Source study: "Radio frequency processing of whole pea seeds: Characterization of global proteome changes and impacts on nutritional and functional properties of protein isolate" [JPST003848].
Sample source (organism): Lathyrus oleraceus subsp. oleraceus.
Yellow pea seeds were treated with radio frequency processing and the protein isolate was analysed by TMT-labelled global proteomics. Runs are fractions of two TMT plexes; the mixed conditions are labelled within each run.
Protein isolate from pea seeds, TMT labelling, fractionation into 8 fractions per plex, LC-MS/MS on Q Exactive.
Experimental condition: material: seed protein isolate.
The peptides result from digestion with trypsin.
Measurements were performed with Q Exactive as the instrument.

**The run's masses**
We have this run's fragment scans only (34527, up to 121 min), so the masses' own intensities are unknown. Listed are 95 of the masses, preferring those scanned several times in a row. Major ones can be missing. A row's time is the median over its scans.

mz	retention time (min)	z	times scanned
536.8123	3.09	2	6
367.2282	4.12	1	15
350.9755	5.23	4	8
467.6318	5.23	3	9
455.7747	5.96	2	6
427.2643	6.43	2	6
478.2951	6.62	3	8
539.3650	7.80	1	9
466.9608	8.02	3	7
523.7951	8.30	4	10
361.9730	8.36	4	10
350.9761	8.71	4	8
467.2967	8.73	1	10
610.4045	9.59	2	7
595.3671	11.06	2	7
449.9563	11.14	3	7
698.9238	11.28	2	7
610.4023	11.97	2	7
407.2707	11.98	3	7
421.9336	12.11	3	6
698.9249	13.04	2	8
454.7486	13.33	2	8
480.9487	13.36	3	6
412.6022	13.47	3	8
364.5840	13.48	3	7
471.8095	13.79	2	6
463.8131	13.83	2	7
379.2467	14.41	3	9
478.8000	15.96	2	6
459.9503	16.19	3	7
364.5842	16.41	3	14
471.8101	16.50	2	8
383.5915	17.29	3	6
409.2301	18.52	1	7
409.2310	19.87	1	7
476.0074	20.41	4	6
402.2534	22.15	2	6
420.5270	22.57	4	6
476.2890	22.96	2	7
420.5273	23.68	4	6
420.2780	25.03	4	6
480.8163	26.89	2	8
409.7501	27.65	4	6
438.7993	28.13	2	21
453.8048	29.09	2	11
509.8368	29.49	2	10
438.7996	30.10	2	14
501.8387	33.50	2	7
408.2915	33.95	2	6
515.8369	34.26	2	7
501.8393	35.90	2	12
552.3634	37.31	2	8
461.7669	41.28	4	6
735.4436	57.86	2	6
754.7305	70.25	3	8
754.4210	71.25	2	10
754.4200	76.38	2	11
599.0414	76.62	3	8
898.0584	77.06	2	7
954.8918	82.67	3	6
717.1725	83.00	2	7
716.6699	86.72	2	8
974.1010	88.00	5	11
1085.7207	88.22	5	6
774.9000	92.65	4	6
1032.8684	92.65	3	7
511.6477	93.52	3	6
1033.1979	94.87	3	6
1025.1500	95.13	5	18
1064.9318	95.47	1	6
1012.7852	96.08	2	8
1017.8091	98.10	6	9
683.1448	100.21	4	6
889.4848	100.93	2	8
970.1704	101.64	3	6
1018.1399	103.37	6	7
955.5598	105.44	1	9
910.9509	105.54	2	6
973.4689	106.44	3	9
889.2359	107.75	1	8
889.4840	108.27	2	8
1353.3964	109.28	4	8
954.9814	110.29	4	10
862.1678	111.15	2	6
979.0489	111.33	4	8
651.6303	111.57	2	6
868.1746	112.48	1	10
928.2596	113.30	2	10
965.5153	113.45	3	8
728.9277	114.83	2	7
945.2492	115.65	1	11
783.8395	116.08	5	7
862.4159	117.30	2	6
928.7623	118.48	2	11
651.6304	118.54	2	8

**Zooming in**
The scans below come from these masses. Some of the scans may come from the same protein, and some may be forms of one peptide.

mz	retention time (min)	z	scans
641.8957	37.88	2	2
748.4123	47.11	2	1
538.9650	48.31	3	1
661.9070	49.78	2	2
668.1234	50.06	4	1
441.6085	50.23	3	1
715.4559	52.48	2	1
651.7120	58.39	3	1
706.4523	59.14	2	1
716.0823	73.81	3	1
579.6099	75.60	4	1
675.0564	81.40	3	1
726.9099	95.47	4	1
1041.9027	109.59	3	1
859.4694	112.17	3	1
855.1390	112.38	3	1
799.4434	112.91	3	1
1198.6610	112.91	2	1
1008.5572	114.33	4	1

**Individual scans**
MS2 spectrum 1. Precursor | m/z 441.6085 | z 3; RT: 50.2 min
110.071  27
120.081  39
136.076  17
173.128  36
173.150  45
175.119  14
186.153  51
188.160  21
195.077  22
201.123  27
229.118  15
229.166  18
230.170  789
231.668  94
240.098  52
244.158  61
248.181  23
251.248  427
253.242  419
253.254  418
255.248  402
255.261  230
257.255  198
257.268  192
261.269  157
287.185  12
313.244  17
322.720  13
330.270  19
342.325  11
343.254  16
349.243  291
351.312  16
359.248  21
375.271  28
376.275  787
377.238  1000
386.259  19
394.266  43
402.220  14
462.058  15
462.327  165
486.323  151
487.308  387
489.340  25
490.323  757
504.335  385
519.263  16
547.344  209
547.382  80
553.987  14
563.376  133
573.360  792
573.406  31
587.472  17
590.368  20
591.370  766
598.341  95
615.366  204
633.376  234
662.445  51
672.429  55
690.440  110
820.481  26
Possible sequences:
#1 [TMT6plex]-FITVEQK[TMT6plex]	0.99
Source protein: Uncharacterized protein (KIW84_074098, A0A9D4VSV0)
Ions assigned: 376.28 = y1, 504.34 = y2, 633.38 = y3, 377.24 = b1, 490.32 = b2, 591.37 = b3, 690.44 = b4, 359.25 = y1-NH3, 486.32 = y2-H2O, 487.31 = y2-NH3, 244.16 = y2-NH3 2+, 615.37 = y3-H2O, 573.36 = b3-H2O, 672.43 = b4-H2O, 349.24 = a1, 462.33 = a2, 563.38 = a3, 662.45 = a4, 173.13 = internal TV-CO, 201.12 = internal TV, 229.12 = internal VE, 120.08 = Imm-F, 230.17 = cleaved tag

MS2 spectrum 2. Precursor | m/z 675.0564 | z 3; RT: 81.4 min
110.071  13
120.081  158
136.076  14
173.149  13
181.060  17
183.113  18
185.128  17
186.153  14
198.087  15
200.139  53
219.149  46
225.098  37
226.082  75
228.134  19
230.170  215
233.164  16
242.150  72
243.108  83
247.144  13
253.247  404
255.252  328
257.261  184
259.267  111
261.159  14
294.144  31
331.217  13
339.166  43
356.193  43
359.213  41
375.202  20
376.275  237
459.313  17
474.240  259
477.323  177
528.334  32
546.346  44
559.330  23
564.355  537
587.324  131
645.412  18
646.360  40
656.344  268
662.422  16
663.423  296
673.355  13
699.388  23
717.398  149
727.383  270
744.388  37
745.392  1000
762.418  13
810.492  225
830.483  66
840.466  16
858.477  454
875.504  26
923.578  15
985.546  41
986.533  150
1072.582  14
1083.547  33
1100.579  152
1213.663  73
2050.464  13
Possible sequences:
#1 [TMT6plex]-EDLSALQNLFVSTK[TMT6plex]	0.99
Source protein: Uncharacterized protein (KIW84_074098, A0A9D4VSV0)
Ions assigned: 376.28 = y1, 477.32 = y2, 564.36 = y3, 663.42 = y4, 810.49 = y5, 923.58 = y6, 359.21 = b1, 474.24 = b2, 587.32 = b3, 745.39 = b5, 858.48 = b6, 986.53 = b7, 1100.58 = b8, 1213.66 = b9, 459.31 = y2-H2O, 546.35 = y3-H2O, 645.41 = y4-H2O, 656.34 = b4-H2O, 727.38 = b5-H2O, 840.47 = b6-H2O, 1083.55 = b8-NH3, 331.22 = a1, 559.33 = a3, 717.40 = a5, 830.48 = a6, 1072.58 = a8, 185.13 = internal AL, 200.14 = internal NL-CO, 219.15 = internal FV-CO, 228.13 = internal NL, 233.16 = internal LF-CO, 242.15 = internal LQ, 243.11 = internal QN, 247.14 = internal FV, 261.16 = internal LF, 356.19 = internal LQN, 375.20 = internal NLF, 120.08 = Imm-F, 230.17 = cleaved tag

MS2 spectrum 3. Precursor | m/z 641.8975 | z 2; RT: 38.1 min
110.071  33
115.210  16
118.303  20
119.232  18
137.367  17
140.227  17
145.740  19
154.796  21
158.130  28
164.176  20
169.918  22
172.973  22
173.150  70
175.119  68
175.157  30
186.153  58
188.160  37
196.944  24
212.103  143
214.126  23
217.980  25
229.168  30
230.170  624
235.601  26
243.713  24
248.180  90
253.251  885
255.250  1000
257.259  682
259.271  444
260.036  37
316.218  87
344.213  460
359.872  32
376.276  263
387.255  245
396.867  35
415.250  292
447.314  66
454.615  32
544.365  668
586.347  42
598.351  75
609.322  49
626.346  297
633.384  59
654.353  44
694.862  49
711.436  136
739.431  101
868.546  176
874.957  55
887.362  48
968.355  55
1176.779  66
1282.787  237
Possible sequences:
#1 [TMT6plex]-NAPNIPAK[TMT6plex]	0.99
Source protein: Malate dehydrogenase [NADP], chloroplastic (P21528)
Ions assigned: 376.28 = y1, 447.31 = y2, 544.37 = y3, 868.55 = y6, 344.21 = b1, 415.25 = b2, 626.35 = b4, 739.43 = b5, 609.32 = b4-NH3, 316.22 = a1, 387.26 = a2, 598.35 = a4, 711.44 = a5, 633.38 = p-NH3 2+, 1282.79 = p, 230.17 = cleaved tag

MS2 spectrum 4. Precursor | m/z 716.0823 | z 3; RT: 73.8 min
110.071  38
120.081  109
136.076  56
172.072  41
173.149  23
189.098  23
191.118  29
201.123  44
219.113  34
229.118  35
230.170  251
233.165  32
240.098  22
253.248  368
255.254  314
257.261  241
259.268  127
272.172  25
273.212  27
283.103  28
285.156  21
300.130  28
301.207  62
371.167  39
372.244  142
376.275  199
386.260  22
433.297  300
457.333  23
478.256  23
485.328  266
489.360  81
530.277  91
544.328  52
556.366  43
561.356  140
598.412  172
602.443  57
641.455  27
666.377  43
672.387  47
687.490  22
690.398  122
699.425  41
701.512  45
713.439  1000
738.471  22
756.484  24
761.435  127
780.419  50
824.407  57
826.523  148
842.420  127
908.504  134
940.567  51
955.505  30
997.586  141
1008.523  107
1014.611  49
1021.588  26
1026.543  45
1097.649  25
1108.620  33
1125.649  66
Possible sequences:
#1 [TMT6plex]-AALLDINGQIFAEQGK[TMT6plex]	0.99
Source protein: Malate dehydrogenase [NADP], chloroplastic (P21528)
Ions assigned: 376.28 = y1, 433.30 = y2, 561.36 = y3, 690.40 = y4, 761.44 = y5, 908.50 = y6, 1021.59 = y7, 301.21 = b1, 372.24 = b2, 485.33 = b3, 598.41 = b4, 713.44 = b5, 826.52 = b6, 940.57 = b7, 997.59 = b8, 1125.65 = b9, 544.33 = y3-NH3, 672.39 = y4-H2O, 1108.62 = b9-NH3, 273.21 = a1, 457.33 = a3, 1097.65 = a9, 172.07 = internal NG, 191.12 = internal FA-CO, 201.12 = internal LD-CO, 219.11 = internal FA, 229.12 = internal LD, 285.16 = internal ING, 300.13 = internal NGQ, 120.08 = Imm-F, 230.17 = cleaved tag

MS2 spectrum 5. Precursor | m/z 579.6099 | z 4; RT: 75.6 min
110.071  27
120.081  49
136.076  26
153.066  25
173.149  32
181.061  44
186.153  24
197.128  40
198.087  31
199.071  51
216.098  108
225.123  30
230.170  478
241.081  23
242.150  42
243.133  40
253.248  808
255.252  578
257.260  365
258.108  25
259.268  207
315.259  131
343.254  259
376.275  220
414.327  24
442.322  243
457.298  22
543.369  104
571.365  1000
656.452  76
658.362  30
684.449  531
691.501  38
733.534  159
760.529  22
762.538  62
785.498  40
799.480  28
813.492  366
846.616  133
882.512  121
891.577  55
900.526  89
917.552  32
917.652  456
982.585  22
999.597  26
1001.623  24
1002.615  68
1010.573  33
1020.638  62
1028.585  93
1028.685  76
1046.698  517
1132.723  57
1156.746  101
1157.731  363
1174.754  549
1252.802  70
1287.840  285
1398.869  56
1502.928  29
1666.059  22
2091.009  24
Possible sequences:
#1 [TMT6plex]-IVELESQLQEALK[TMT6plex]K[TMT6plex]	0.99
Source protein: Uncharacterized protein (KIW84_074098, A0A9D4VSV0)
Ions assigned: 376.28 = y1, 733.53 = y2, 846.62 = y3, 917.65 = y4, 1046.70 = y5, 1174.75 = y6, 1287.84 = y7, 1502.93 = y9, 343.25 = b1, 442.32 = b2, 571.37 = b3, 684.45 = b4, 813.49 = b5, 900.53 = b6, 1028.59 = b7, 1028.69 = y5-H2O, 1156.75 = y6-H2O, 1157.73 = y6-NH3, 1398.87 = y8-NH3, 882.51 = b6-H2O, 1010.57 = b7-H2O, 315.26 = a1, 414.33 = a2, 543.37 = a3, 656.45 = a4, 785.50 = a5, 198.09 = internal SQ-H2O, 216.10 = internal SQ, 225.12 = internal EL-H2O, 242.15 = internal QL, 243.13 = internal EL, 258.11 = internal QE, 230.17 = cleaved tag

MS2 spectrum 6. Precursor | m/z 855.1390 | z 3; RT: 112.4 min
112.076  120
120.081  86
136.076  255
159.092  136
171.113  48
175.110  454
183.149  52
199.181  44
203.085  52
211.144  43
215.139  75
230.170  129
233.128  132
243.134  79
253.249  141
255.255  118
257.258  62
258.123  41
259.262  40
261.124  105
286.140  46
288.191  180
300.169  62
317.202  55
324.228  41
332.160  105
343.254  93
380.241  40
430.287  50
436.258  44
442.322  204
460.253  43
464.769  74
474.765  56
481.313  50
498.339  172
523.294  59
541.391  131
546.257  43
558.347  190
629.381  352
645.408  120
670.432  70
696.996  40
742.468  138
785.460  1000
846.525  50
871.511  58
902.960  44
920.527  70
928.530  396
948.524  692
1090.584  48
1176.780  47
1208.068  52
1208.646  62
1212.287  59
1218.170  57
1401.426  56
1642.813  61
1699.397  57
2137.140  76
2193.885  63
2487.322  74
Possible sequences:
#1 [TMT6plex]-SIQALEGVAMELEDSLFPLLR with an M+3 precursor	0.90
Source protein: Malate dehydrogenase [NADP], chloroplastic (P21528)
Ions assigned: 498.34 = y4, 645.41 = y5, 317.20 = b1, 430.29 = b2, 558.35 = b3, 629.38 = b4, 742.47 = b5, 871.51 = b6, 928.53 = b7, 481.31 = y4-NH3, 286.14 = internal EGV, 324.23 = internal PLL, 120.08 = Imm-F, 230.17 = cleaved tag

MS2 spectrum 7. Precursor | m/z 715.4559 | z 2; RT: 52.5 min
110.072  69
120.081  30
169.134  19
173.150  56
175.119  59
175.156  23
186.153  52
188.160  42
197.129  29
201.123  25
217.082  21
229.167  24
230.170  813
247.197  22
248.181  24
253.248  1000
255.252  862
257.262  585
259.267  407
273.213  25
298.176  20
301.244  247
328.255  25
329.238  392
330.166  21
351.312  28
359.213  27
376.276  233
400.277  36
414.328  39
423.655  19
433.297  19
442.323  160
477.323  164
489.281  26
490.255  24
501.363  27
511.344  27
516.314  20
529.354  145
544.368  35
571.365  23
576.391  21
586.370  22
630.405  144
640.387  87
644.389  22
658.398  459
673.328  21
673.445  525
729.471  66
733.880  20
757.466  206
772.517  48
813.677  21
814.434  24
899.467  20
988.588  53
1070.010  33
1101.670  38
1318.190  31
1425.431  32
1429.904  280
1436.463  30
Possible sequences:
#1 [TMT6plex]-VISEVPVTK[TMT6plex]	0.99
Source protein: Uncharacterized protein (KIW84_074098, A0A9D4VSV0)
Ions assigned: 376.28 = y1, 477.32 = y2, 576.39 = y3, 673.45 = y4, 772.52 = y5, 988.59 = y7, 1101.67 = y8, 329.24 = b1, 442.32 = b2, 529.35 = b3, 658.40 = b4, 757.47 = b5, 511.34 = b3-H2O, 640.39 = b4-H2O, 301.24 = a1, 414.33 = a2, 501.36 = a3, 630.41 = a4, 729.47 = a5, 1429.90 = p, 298.18 = internal PVT, 330.17 = internal ISE, 230.17 = cleaved tag

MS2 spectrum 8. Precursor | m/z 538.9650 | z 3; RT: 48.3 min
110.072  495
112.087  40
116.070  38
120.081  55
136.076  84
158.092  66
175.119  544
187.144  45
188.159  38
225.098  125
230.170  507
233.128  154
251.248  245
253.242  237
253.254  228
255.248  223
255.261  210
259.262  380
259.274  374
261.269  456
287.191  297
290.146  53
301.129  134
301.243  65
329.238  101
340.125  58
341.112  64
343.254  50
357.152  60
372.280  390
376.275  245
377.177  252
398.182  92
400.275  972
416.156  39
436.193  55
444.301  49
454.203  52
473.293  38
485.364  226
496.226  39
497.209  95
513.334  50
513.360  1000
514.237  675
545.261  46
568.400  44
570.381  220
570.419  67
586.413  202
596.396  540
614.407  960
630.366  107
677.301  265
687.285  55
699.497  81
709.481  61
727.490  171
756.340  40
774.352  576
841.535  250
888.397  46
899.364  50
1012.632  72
Possible sequences:
#1 [TMT6plex]-GLLTLNPYHSDR	0.99
Source protein: 26S proteasome non-ATPase regulatory subunit 2 homolog (KIW84_073756, A0A9D4VQC8)
Ions assigned: 175.12 = y1, 290.15 = y2, 377.18 = y3, 514.24 = y4, 677.30 = y5, 774.35 = y6, 888.40 = y7, 287.19 = b1, 400.28 = b2, 513.36 = b3, 614.41 = b4, 727.49 = b5, 841.54 = b6, 158.09 = y1-NH3, 496.23 = y4-H2O, 497.21 = y4-NH3, 756.34 = y6-H2O, 596.40 = b4-H2O, 709.48 = b5-H2O, 372.28 = a2, 485.36 = a3, 586.41 = a4, 699.50 = a5, 225.10 = internal HS, 301.13 = internal YH, 340.13 = internal HSD, 398.18 = internal PYH, 110.07 = Imm-H, 112.09 = Imm-R-NH3, 136.08 = Imm-Y, 230.17 = cleaved tag

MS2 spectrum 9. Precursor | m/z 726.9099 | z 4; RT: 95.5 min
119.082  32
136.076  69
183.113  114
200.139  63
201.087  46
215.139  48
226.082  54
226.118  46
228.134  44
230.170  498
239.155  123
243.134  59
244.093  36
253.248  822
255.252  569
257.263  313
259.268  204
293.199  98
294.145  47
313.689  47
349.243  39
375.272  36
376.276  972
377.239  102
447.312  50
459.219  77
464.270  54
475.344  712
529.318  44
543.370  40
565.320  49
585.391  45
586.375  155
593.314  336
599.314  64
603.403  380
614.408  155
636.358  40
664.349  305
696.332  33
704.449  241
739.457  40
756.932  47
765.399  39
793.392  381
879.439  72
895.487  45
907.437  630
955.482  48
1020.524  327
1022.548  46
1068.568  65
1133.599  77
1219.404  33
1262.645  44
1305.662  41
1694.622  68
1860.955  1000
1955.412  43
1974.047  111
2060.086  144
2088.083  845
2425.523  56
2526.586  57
Possible sequences:
#1 [TMT6plex]-FSEAENLLEIVRDDLNLTQVK[TMT6plex]	0.99
Source protein: Uncharacterized protein (KIW84_074098, A0A9D4VSV0)
Ions assigned: 376.28 = y1, 475.34 = y2, 603.40 = y3, 704.45 = y4, 377.24 = b1, 464.27 = b2, 593.31 = b3, 664.35 = b4, 793.39 = b5, 907.44 = b6, 1020.52 = b7, 1133.60 = b8, 1262.65 = b9, 1860.96 = b14, 1974.05 = b15, 2088.08 = b16, 585.39 = y3-H2O, 586.38 = y3-NH3, 756.93 = y11-NH3 2+, 349.24 = a1, 565.32 = a3, 636.36 = a4, 765.40 = a5, 879.44 = a6, 2060.09 = a16, 200.14 = internal NL-CO, 201.09 = internal EA, 215.14 = internal LT, 226.08 = internal EN-H2O, 228.13 = internal NL, 243.13 = internal LE, 244.09 = internal EN, 230.17 = cleaved tag

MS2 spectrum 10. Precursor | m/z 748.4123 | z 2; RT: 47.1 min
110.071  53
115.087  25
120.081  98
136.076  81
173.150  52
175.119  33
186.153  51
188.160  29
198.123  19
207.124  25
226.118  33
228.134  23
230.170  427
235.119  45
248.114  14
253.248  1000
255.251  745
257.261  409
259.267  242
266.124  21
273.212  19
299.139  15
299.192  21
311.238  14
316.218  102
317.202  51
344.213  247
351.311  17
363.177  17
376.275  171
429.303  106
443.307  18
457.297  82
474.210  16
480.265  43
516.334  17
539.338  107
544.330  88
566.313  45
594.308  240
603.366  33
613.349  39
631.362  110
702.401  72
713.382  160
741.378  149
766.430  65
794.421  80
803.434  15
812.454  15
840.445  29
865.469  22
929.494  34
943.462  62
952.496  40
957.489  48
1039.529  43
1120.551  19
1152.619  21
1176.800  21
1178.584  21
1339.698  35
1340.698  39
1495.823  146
Possible sequences:
#1 [TMT6plex]-NLSSYYYK[TMT6plex]	0.99
Source protein: 26S proteasome non-ATPase regulatory subunit 2 homolog (KIW84_073756, A0A9D4VQC8)
Ions assigned: 376.28 = y1, 539.34 = y2, 702.40 = y3, 865.47 = y4, 952.50 = y5, 1039.53 = y6, 1152.62 = y7, 344.21 = b1, 457.30 = b2, 544.33 = b3, 631.36 = b4, 794.42 = b5, 957.49 = b6, 1120.55 = b7, 613.35 = b4-H2O, 316.22 = a1, 429.30 = a2, 516.33 = a3, 603.37 = a4, 766.43 = a5, 929.49 = a6, 1495.82 = p, 136.08 = Imm-Y, 230.17 = cleaved tag

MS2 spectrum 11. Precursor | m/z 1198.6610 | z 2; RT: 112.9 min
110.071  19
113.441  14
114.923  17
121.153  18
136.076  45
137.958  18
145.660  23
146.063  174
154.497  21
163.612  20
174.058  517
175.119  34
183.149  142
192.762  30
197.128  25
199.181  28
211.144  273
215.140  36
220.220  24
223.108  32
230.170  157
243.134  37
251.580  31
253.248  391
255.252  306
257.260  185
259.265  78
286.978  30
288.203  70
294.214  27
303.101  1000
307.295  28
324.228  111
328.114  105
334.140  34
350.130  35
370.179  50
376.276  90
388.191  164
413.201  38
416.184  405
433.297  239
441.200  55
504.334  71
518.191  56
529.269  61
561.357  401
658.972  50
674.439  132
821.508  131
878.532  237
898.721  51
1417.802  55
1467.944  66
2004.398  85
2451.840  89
Possible sequences:
#1 [Acetyl]-MEILPILSDSYTLGFIGAGK[TMT6plex]	0.99
Source protein: Pyrroline-5-carboxylate reductase (PROC, Q04708)
Ions assigned: 376.28 = y1, 433.30 = y2, 504.33 = y3, 561.36 = y4, 674.44 = y5, 821.51 = y6, 878.53 = y7, 174.06 = b1, 303.10 = b2, 416.18 = b3, 529.27 = b4, 146.06 = a1, 388.19 = a3, 183.15 = internal LP-CO, 197.13 = internal TL-H2O, 211.14 = internal LP, 215.14 = internal TL, 243.13 = internal EI, 324.23 = internal ILP, 136.08 = Imm-Y, 230.17 = cleaved tag

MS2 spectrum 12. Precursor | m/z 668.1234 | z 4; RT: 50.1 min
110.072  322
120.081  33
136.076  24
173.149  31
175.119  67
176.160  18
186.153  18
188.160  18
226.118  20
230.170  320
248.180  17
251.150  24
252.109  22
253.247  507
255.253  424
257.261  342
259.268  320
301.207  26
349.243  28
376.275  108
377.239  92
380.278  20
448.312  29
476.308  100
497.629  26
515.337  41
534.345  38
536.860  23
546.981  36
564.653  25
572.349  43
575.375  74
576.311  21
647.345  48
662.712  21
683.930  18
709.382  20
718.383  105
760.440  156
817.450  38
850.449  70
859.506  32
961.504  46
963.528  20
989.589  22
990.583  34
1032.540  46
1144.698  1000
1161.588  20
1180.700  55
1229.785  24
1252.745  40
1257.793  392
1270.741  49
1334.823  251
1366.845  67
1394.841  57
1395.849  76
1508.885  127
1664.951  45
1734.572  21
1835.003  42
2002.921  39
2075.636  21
Possible sequences:
#1 [TMT6plex]-VK[TMT6plex]SLE[Methyl]DLHNEAGSVAATATQR	0.75
#2 [TMT6plex]-VK[TMT6plex]SLED[Methyl]LHNEAGSVAATATQR	0.05
The doubt is over which residue is modified.
Source protein: Uncharacterized protein (KIW84_074098, A0A9D4VSV0)
Ions assigned under the best match: 175.12 = y1, 576.31 = y5, 647.35 = y6, 718.38 = y7, 817.45 = y8, 961.50 = y10, 1032.54 = y11, 1161.59 = y12, 515.34 = b5 2+, 1144.70 = b6, 1257.79 = b7, 1394.84 = b8, 1508.89 = b9, 1835.00 = b13-H2O, 1229.79 = a7, 1366.85 = a8, 110.07 = Imm-H, 230.17 = cleaved tag, 1395.85 = b8 M+1

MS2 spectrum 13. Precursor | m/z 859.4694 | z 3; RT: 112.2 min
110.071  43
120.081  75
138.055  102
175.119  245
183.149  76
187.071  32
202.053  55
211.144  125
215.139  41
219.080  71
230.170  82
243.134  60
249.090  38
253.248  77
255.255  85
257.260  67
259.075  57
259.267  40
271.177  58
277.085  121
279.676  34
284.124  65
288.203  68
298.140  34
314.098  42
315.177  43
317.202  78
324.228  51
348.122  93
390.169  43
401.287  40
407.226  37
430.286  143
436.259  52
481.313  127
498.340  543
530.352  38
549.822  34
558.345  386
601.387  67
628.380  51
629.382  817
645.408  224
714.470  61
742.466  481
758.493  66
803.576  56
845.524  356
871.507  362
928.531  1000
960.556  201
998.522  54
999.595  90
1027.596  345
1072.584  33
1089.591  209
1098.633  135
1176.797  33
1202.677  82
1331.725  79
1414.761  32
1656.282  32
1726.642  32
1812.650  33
Possible sequences:
#1 [TMT6plex]-SIQALEGVAM[Oxidation]ELEDSLFPLLR	0.99
Source protein: Malate dehydrogenase [NADP], chloroplastic (P21528)
Ions assigned: 175.12 = y1, 288.20 = y2, 401.29 = y3, 498.34 = y4, 645.41 = y5, 758.49 = y6, 845.52 = y7, 960.56 = y8, 1089.59 = y9, 1202.68 = y10, 1331.73 = y11, 317.20 = b1, 430.29 = b2, 558.35 = b3, 629.38 = b4, 742.47 = b5, 871.51 = b6, 928.53 = b7, 1027.60 = b8, 1098.63 = b9, 271.18 = y2-NH3, 481.31 = y4-NH3, 628.38 = y5-NH3, 1414.76 = y12-CH4SO, 530.35 = a3, 601.39 = a4, 714.47 = a5, 183.15 = internal PL-CO, 187.07 = internal EG, 211.14 = internal PL, 215.14 = internal LE-CO, 219.08 = internal AM[Oxidation], 243.13 = internal LE, 249.09 = internal M[Oxidation]E-CO, 259.08 = internal M[Oxidation]E-H2O, 277.09 = internal M[Oxidation]E, 324.23 = internal PLL, 348.12 = internal AM[Oxidation]E, 390.17 = internal M[Oxidation]EL, 120.08 = Imm-F, 230.17 = cleaved tag

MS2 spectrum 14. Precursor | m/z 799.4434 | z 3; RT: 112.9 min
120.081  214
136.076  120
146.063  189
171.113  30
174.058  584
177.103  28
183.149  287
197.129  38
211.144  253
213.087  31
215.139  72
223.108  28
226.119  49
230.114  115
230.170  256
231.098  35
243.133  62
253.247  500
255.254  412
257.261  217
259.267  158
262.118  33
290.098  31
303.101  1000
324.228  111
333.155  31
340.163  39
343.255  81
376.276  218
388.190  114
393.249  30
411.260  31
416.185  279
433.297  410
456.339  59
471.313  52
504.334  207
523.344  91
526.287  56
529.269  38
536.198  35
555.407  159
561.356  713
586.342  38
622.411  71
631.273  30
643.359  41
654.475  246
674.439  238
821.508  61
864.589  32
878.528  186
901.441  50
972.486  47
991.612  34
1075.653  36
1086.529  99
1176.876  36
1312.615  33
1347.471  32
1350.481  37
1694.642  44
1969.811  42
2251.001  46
The same neutral mass as scan 11, in a different charge state and at about the same time. The peaks in common include scan 11's b4, y1, y2, y3, y4, y5, y6 and y7.
Possible sequences:
#1 [Acetyl]-MEILPILSDSYTLGFIGAGK[TMT6plex]	0.90
Source protein: Pyrroline-5-carboxylate reductase (PROC, Q04708)
Ions assigned: 376.28 = y1, 433.30 = y2, 504.33 = y3, 561.36 = y4, 674.44 = y5, 821.51 = y6, 411.26 = y6 2+, 878.53 = y7, 991.61 = y8, 174.06 = b1, 303.10 = b2, 416.19 = b3, 529.27 = b4, 146.06 = a1, 388.19 = a3, 171.11 = internal LG, 183.15 = internal LP-CO, 197.13 = internal TL-H2O, 211.14 = internal LP, 215.14 = internal TL, 243.13 = internal EI, 290.10 = internal SDS, 324.23 = internal ILP, 526.29 = internal PILSD, 120.08 = Imm-F, 136.08 = Imm-Y, 230.17 = cleaved tag

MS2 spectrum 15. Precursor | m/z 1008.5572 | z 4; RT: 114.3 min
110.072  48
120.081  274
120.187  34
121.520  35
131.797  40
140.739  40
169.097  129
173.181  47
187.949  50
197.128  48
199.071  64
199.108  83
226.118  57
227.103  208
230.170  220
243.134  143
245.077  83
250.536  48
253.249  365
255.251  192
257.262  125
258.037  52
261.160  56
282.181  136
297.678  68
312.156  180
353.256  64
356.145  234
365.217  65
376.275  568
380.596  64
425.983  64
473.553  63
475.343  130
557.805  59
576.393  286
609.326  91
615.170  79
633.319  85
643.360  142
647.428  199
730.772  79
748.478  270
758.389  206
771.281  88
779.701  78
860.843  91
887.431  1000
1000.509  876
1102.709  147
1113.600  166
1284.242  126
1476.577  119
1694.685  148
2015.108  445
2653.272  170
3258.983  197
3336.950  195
Possible sequences:
#1 [TMT6plex]-IDNADELLESFLESFPEEPALVQLQLLTATVK[TMT6plex]	0.90
Source protein: Beta-adaptin-like protein (KIW84_074116, A0A9D4VQP4)
Ions assigned: 376.28 = y1, 475.34 = y2, 576.39 = y3, 647.43 = y4, 748.48 = y5, 1102.71 = y8, 643.36 = b4, 758.39 = b5, 887.43 = b6, 1000.51 = b7, 1113.60 = b8, 169.10 = internal PA, 199.11 = internal PE-CO, 227.10 = internal PE, 243.13 = internal EL, 245.08 = internal DE, 261.16 = internal FL, 282.18 = internal PAL, 356.15 = internal PEE, 120.08 = Imm-F, 230.17 = cleaved tag

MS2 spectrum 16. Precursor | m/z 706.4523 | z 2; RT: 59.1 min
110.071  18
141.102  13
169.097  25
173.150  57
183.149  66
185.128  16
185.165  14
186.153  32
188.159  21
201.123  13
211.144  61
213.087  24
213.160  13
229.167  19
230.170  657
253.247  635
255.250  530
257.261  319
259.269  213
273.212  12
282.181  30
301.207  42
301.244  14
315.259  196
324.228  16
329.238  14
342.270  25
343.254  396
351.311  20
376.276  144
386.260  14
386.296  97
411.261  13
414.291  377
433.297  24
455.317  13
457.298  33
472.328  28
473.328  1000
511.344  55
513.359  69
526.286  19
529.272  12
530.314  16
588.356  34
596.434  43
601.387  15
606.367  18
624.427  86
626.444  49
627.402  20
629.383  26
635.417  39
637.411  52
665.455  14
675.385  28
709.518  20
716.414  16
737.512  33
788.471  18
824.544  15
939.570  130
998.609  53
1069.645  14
Possible sequences:
#1 [TMT6plex]-LAPILSDPK[TMT6plex]	0.99
Source protein: 26S proteasome non-ATPase regulatory subunit 2 homolog (KIW84_073756, A0A9D4VQC8)
Ions assigned: 376.28 = y1, 473.33 = y2, 588.36 = y3, 675.39 = y4, 788.47 = y5, 998.61 = y7, 1069.65 = y8, 343.25 = b1, 414.29 = b2, 511.34 = b3, 624.43 = b4, 737.51 = b5, 824.54 = b6, 939.57 = b7, 455.32 = y2-H2O, 315.26 = a1, 386.30 = a2, 596.43 = a4, 709.52 = a5, 141.10 = internal AP-CO, 169.10 = internal AP, 183.15 = internal PI-CO, 201.12 = internal LS, 211.14 = internal PI, 213.09 = internal DP, 282.18 = internal API, 324.23 = internal PIL, 411.26 = internal PILS, 526.29 = internal PILSD, 230.17 = cleaved tag

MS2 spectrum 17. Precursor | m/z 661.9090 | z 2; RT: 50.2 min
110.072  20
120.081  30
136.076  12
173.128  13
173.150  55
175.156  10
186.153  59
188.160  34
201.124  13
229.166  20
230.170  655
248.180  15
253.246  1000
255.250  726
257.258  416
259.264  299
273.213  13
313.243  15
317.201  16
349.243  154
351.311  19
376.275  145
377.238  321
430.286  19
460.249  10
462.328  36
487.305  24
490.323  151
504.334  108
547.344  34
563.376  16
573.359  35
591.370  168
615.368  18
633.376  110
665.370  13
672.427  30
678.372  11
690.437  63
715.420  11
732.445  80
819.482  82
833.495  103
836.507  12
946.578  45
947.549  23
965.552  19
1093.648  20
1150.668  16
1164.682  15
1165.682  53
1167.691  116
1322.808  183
The same neutral mass as scan 1, at another charge and at about the same time. Shared peaks include that scan's b1, b2, b3, b4, y1, y2 and y3.
Possible sequences:
#1 [TMT6plex]-FITVEQK[TMT6plex]	0.99
Source protein: Uncharacterized protein (KIW84_074098, A0A9D4VSV0)
Ions assigned: 376.28 = y1, 504.33 = y2, 633.38 = y3, 732.45 = y4, 833.50 = y5, 946.58 = y6, 377.24 = b1, 490.32 = b2, 591.37 = b3, 690.44 = b4, 819.48 = b5, 947.55 = b6, 487.31 = y2-NH3, 615.37 = y3-H2O, 715.42 = y4-NH3, 573.36 = b3-H2O, 672.43 = b4-H2O, 349.24 = a1, 462.33 = a2, 563.38 = a3, 1322.81 = p, 120.08 = Imm-F, 230.17 = cleaved tag

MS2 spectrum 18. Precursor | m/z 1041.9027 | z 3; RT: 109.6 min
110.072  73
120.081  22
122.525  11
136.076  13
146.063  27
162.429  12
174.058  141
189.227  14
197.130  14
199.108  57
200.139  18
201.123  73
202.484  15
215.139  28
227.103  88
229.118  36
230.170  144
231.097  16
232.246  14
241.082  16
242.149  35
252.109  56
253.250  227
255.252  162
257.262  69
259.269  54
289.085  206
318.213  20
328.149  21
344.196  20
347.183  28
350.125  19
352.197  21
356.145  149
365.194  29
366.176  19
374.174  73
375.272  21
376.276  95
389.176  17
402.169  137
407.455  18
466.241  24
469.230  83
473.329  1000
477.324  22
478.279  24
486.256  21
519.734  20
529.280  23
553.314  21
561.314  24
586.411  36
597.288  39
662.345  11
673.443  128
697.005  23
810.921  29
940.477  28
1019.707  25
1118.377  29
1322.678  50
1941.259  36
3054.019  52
Possible sequences:
#1 [Acetyl]-MDLAPEELQFLTIHNILTESISIPK[TMT6plex]	0.90
Source protein: Transmembrane protein (KIW84_072284, A0A9D4VKJ4)
Ions assigned: 376.28 = y1, 473.33 = y2, 586.41 = y3, 673.44 = y4, 174.06 = b1, 289.09 = b2, 402.17 = b3, 146.06 = a1, 374.17 = a3, 197.13 = internal LT-H2O, 199.11 = internal PE-CO, 201.12 = internal SI, 215.14 = internal LT, 227.10 = internal PE, 229.12 = internal DL, 231.10 = internal TE, 242.15 = internal LQ, 252.11 = internal HN, 352.20 = internal TIH, 356.15 = internal PEE, 365.19 = internal IHN, 466.24 = internal TIHN, 469.23 = internal PEEL, 478.28 = internal IHNI, 597.29 = internal PEELQ, 110.07 = Imm-H, 120.08 = Imm-F, 230.17 = cleaved tag

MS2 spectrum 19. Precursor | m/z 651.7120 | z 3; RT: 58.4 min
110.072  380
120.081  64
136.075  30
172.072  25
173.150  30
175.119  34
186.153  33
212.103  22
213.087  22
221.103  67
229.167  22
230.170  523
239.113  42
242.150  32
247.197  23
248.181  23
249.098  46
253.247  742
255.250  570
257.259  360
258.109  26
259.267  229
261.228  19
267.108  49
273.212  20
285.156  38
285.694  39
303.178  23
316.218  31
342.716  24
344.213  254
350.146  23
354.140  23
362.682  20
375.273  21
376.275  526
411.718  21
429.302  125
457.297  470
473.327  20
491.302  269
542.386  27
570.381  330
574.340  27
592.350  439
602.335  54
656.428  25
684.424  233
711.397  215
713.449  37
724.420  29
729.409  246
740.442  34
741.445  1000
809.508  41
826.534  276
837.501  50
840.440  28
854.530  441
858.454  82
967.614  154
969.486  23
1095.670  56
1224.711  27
Possible sequences:
#1 [TMT6plex]-NLLNGLLQEHTDK[TMT6plex]	0.99
Source protein: Uncharacterized protein (KIW84_074098, A0A9D4VSV0)
Ions assigned: 376.28 = y1, 491.30 = y2, 592.35 = y3, 729.41 = y4, 858.45 = y5, 344.21 = b1, 457.30 = b2, 570.38 = b3, 684.42 = b4, 741.45 = b5, 854.53 = b6, 967.61 = b7, 1095.67 = b8, 1224.71 = b9, 574.34 = y3-H2O, 711.40 = y4-H2O, 840.44 = y5-H2O, 969.49 = y6-NH3, 724.42 = b5-NH3, 837.50 = b6-NH3, 316.22 = a1, 429.30 = a2, 542.39 = a3, 656.43 = a4, 713.45 = a5, 826.53 = a6, 172.07 = internal NG, 221.10 = internal HT-H2O, 239.11 = internal HT, 242.15 = internal LQ, 249.10 = internal EH-H2O, 258.11 = internal QE, 267.11 = internal EH, 285.16 = internal LNG, 354.14 = internal HTD, 110.07 = Imm-H, 230.17 = cleaved tag

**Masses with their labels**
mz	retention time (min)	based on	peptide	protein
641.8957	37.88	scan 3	[TMT6plex]-NAPNIPAK[TMT6plex]	Malate dehydrogenase [NADP], chloroplastic (P21528)
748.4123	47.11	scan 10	[TMT6plex]-NLSSYYYK[TMT6plex]	26S proteasome non-ATPase regulatory subunit 2 homolog (A0A9D4VQC8)
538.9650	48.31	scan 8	[TMT6plex]-GLLTLNPYHSDR	26S proteasome non-ATPase regulatory subunit 2 homolog (A0A9D4VQC8)
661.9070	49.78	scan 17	[TMT6plex]-FITVEQK[TMT6plex]	Uncharacterized protein (A0A9D4VSV0)
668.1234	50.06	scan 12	[TMT6plex]-VK[TMT6plex]SLE[Methyl]DLHNEAGSVAATATQR (site uncertain)	Uncharacterized protein (A0A9D4VSV0)
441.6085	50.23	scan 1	[TMT6plex]-FITVEQK[TMT6plex]	Uncharacterized protein (A0A9D4VSV0)
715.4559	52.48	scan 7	[TMT6plex]-VISEVPVTK[TMT6plex]	Uncharacterized protein (A0A9D4VSV0)
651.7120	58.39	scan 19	[TMT6plex]-NLLNGLLQEHTDK[TMT6plex]	Uncharacterized protein (A0A9D4VSV0)
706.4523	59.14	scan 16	[TMT6plex]-LAPILSDPK[TMT6plex]	26S proteasome non-ATPase regulatory subunit 2 homolog (A0A9D4VQC8)
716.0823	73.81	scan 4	[TMT6plex]-AALLDINGQIFAEQGK[TMT6plex]	Malate dehydrogenase [NADP], chloroplastic (P21528)
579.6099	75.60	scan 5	[TMT6plex]-IVELESQLQEALK[TMT6plex]K[TMT6plex]	Uncharacterized protein (A0A9D4VSV0)
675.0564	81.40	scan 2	[TMT6plex]-EDLSALQNLFVSTK[TMT6plex]	Uncharacterized protein (A0A9D4VSV0)
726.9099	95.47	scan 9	[TMT6plex]-FSEAENLLEIVRDDLNLTQVK[TMT6plex]	Uncharacterized protein (A0A9D4VSV0)
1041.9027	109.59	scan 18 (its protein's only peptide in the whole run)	[Acetyl]-MDLAPEELQFLTIHNILTESISIPK[TMT6plex]	Transmembrane protein (A0A9D4VKJ4) (rests on one peptide)
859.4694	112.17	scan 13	[TMT6plex]-SIQALEGVAM[Oxidation]ELEDSLFPLLR	Malate dehydrogenase [NADP], chloroplastic (P21528)
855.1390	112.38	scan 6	[TMT6plex]-SIQALEGVAMELEDSLFPLLR with an M+3 precursor	Malate dehydrogenase [NADP], chloroplastic (P21528)
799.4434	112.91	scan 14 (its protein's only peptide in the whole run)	[Acetyl]-MEILPILSDSYTLGFIGAGK[TMT6plex]	PROC (rests on one peptide)
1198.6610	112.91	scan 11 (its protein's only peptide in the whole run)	[Acetyl]-MEILPILSDSYTLGFIGAGK[TMT6plex]	PROC (rests on one peptide)
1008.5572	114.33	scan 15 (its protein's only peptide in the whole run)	[TMT6plex]-IDNADELLESFLESFPEEPALVQLQLLTATVK[TMT6plex]	Beta-adaptin-like protein (A0A9D4VQP4) (rests on one peptide)

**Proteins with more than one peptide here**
- Scans 1, 2, 5, 7, 9, 12, 17 and 19: 7 peptides of Uncharacterized protein (KIW84_074098, A0A9D4VSV0). These scans cover residues 7-15, 329-342, 450-470, 499-505, 549-561, 723-743 and 944-957 of its 1360 residues.
- Scans 3, 4, 6 and 13: 3 peptides of Malate dehydrogenase [NADP], chloroplastic (P21528). These scans cover residues 140-160, 193-208 and 237-244 of its 441 residues.
- Scans 8, 10 and 16: 3 peptides of 26S proteasome non-ATPase regulatory subunit 2 homolog (KIW84_073756, A0A9D4VQC8). These scans cover residues 501-509, 724-731 and 751-762 of its 886 residues.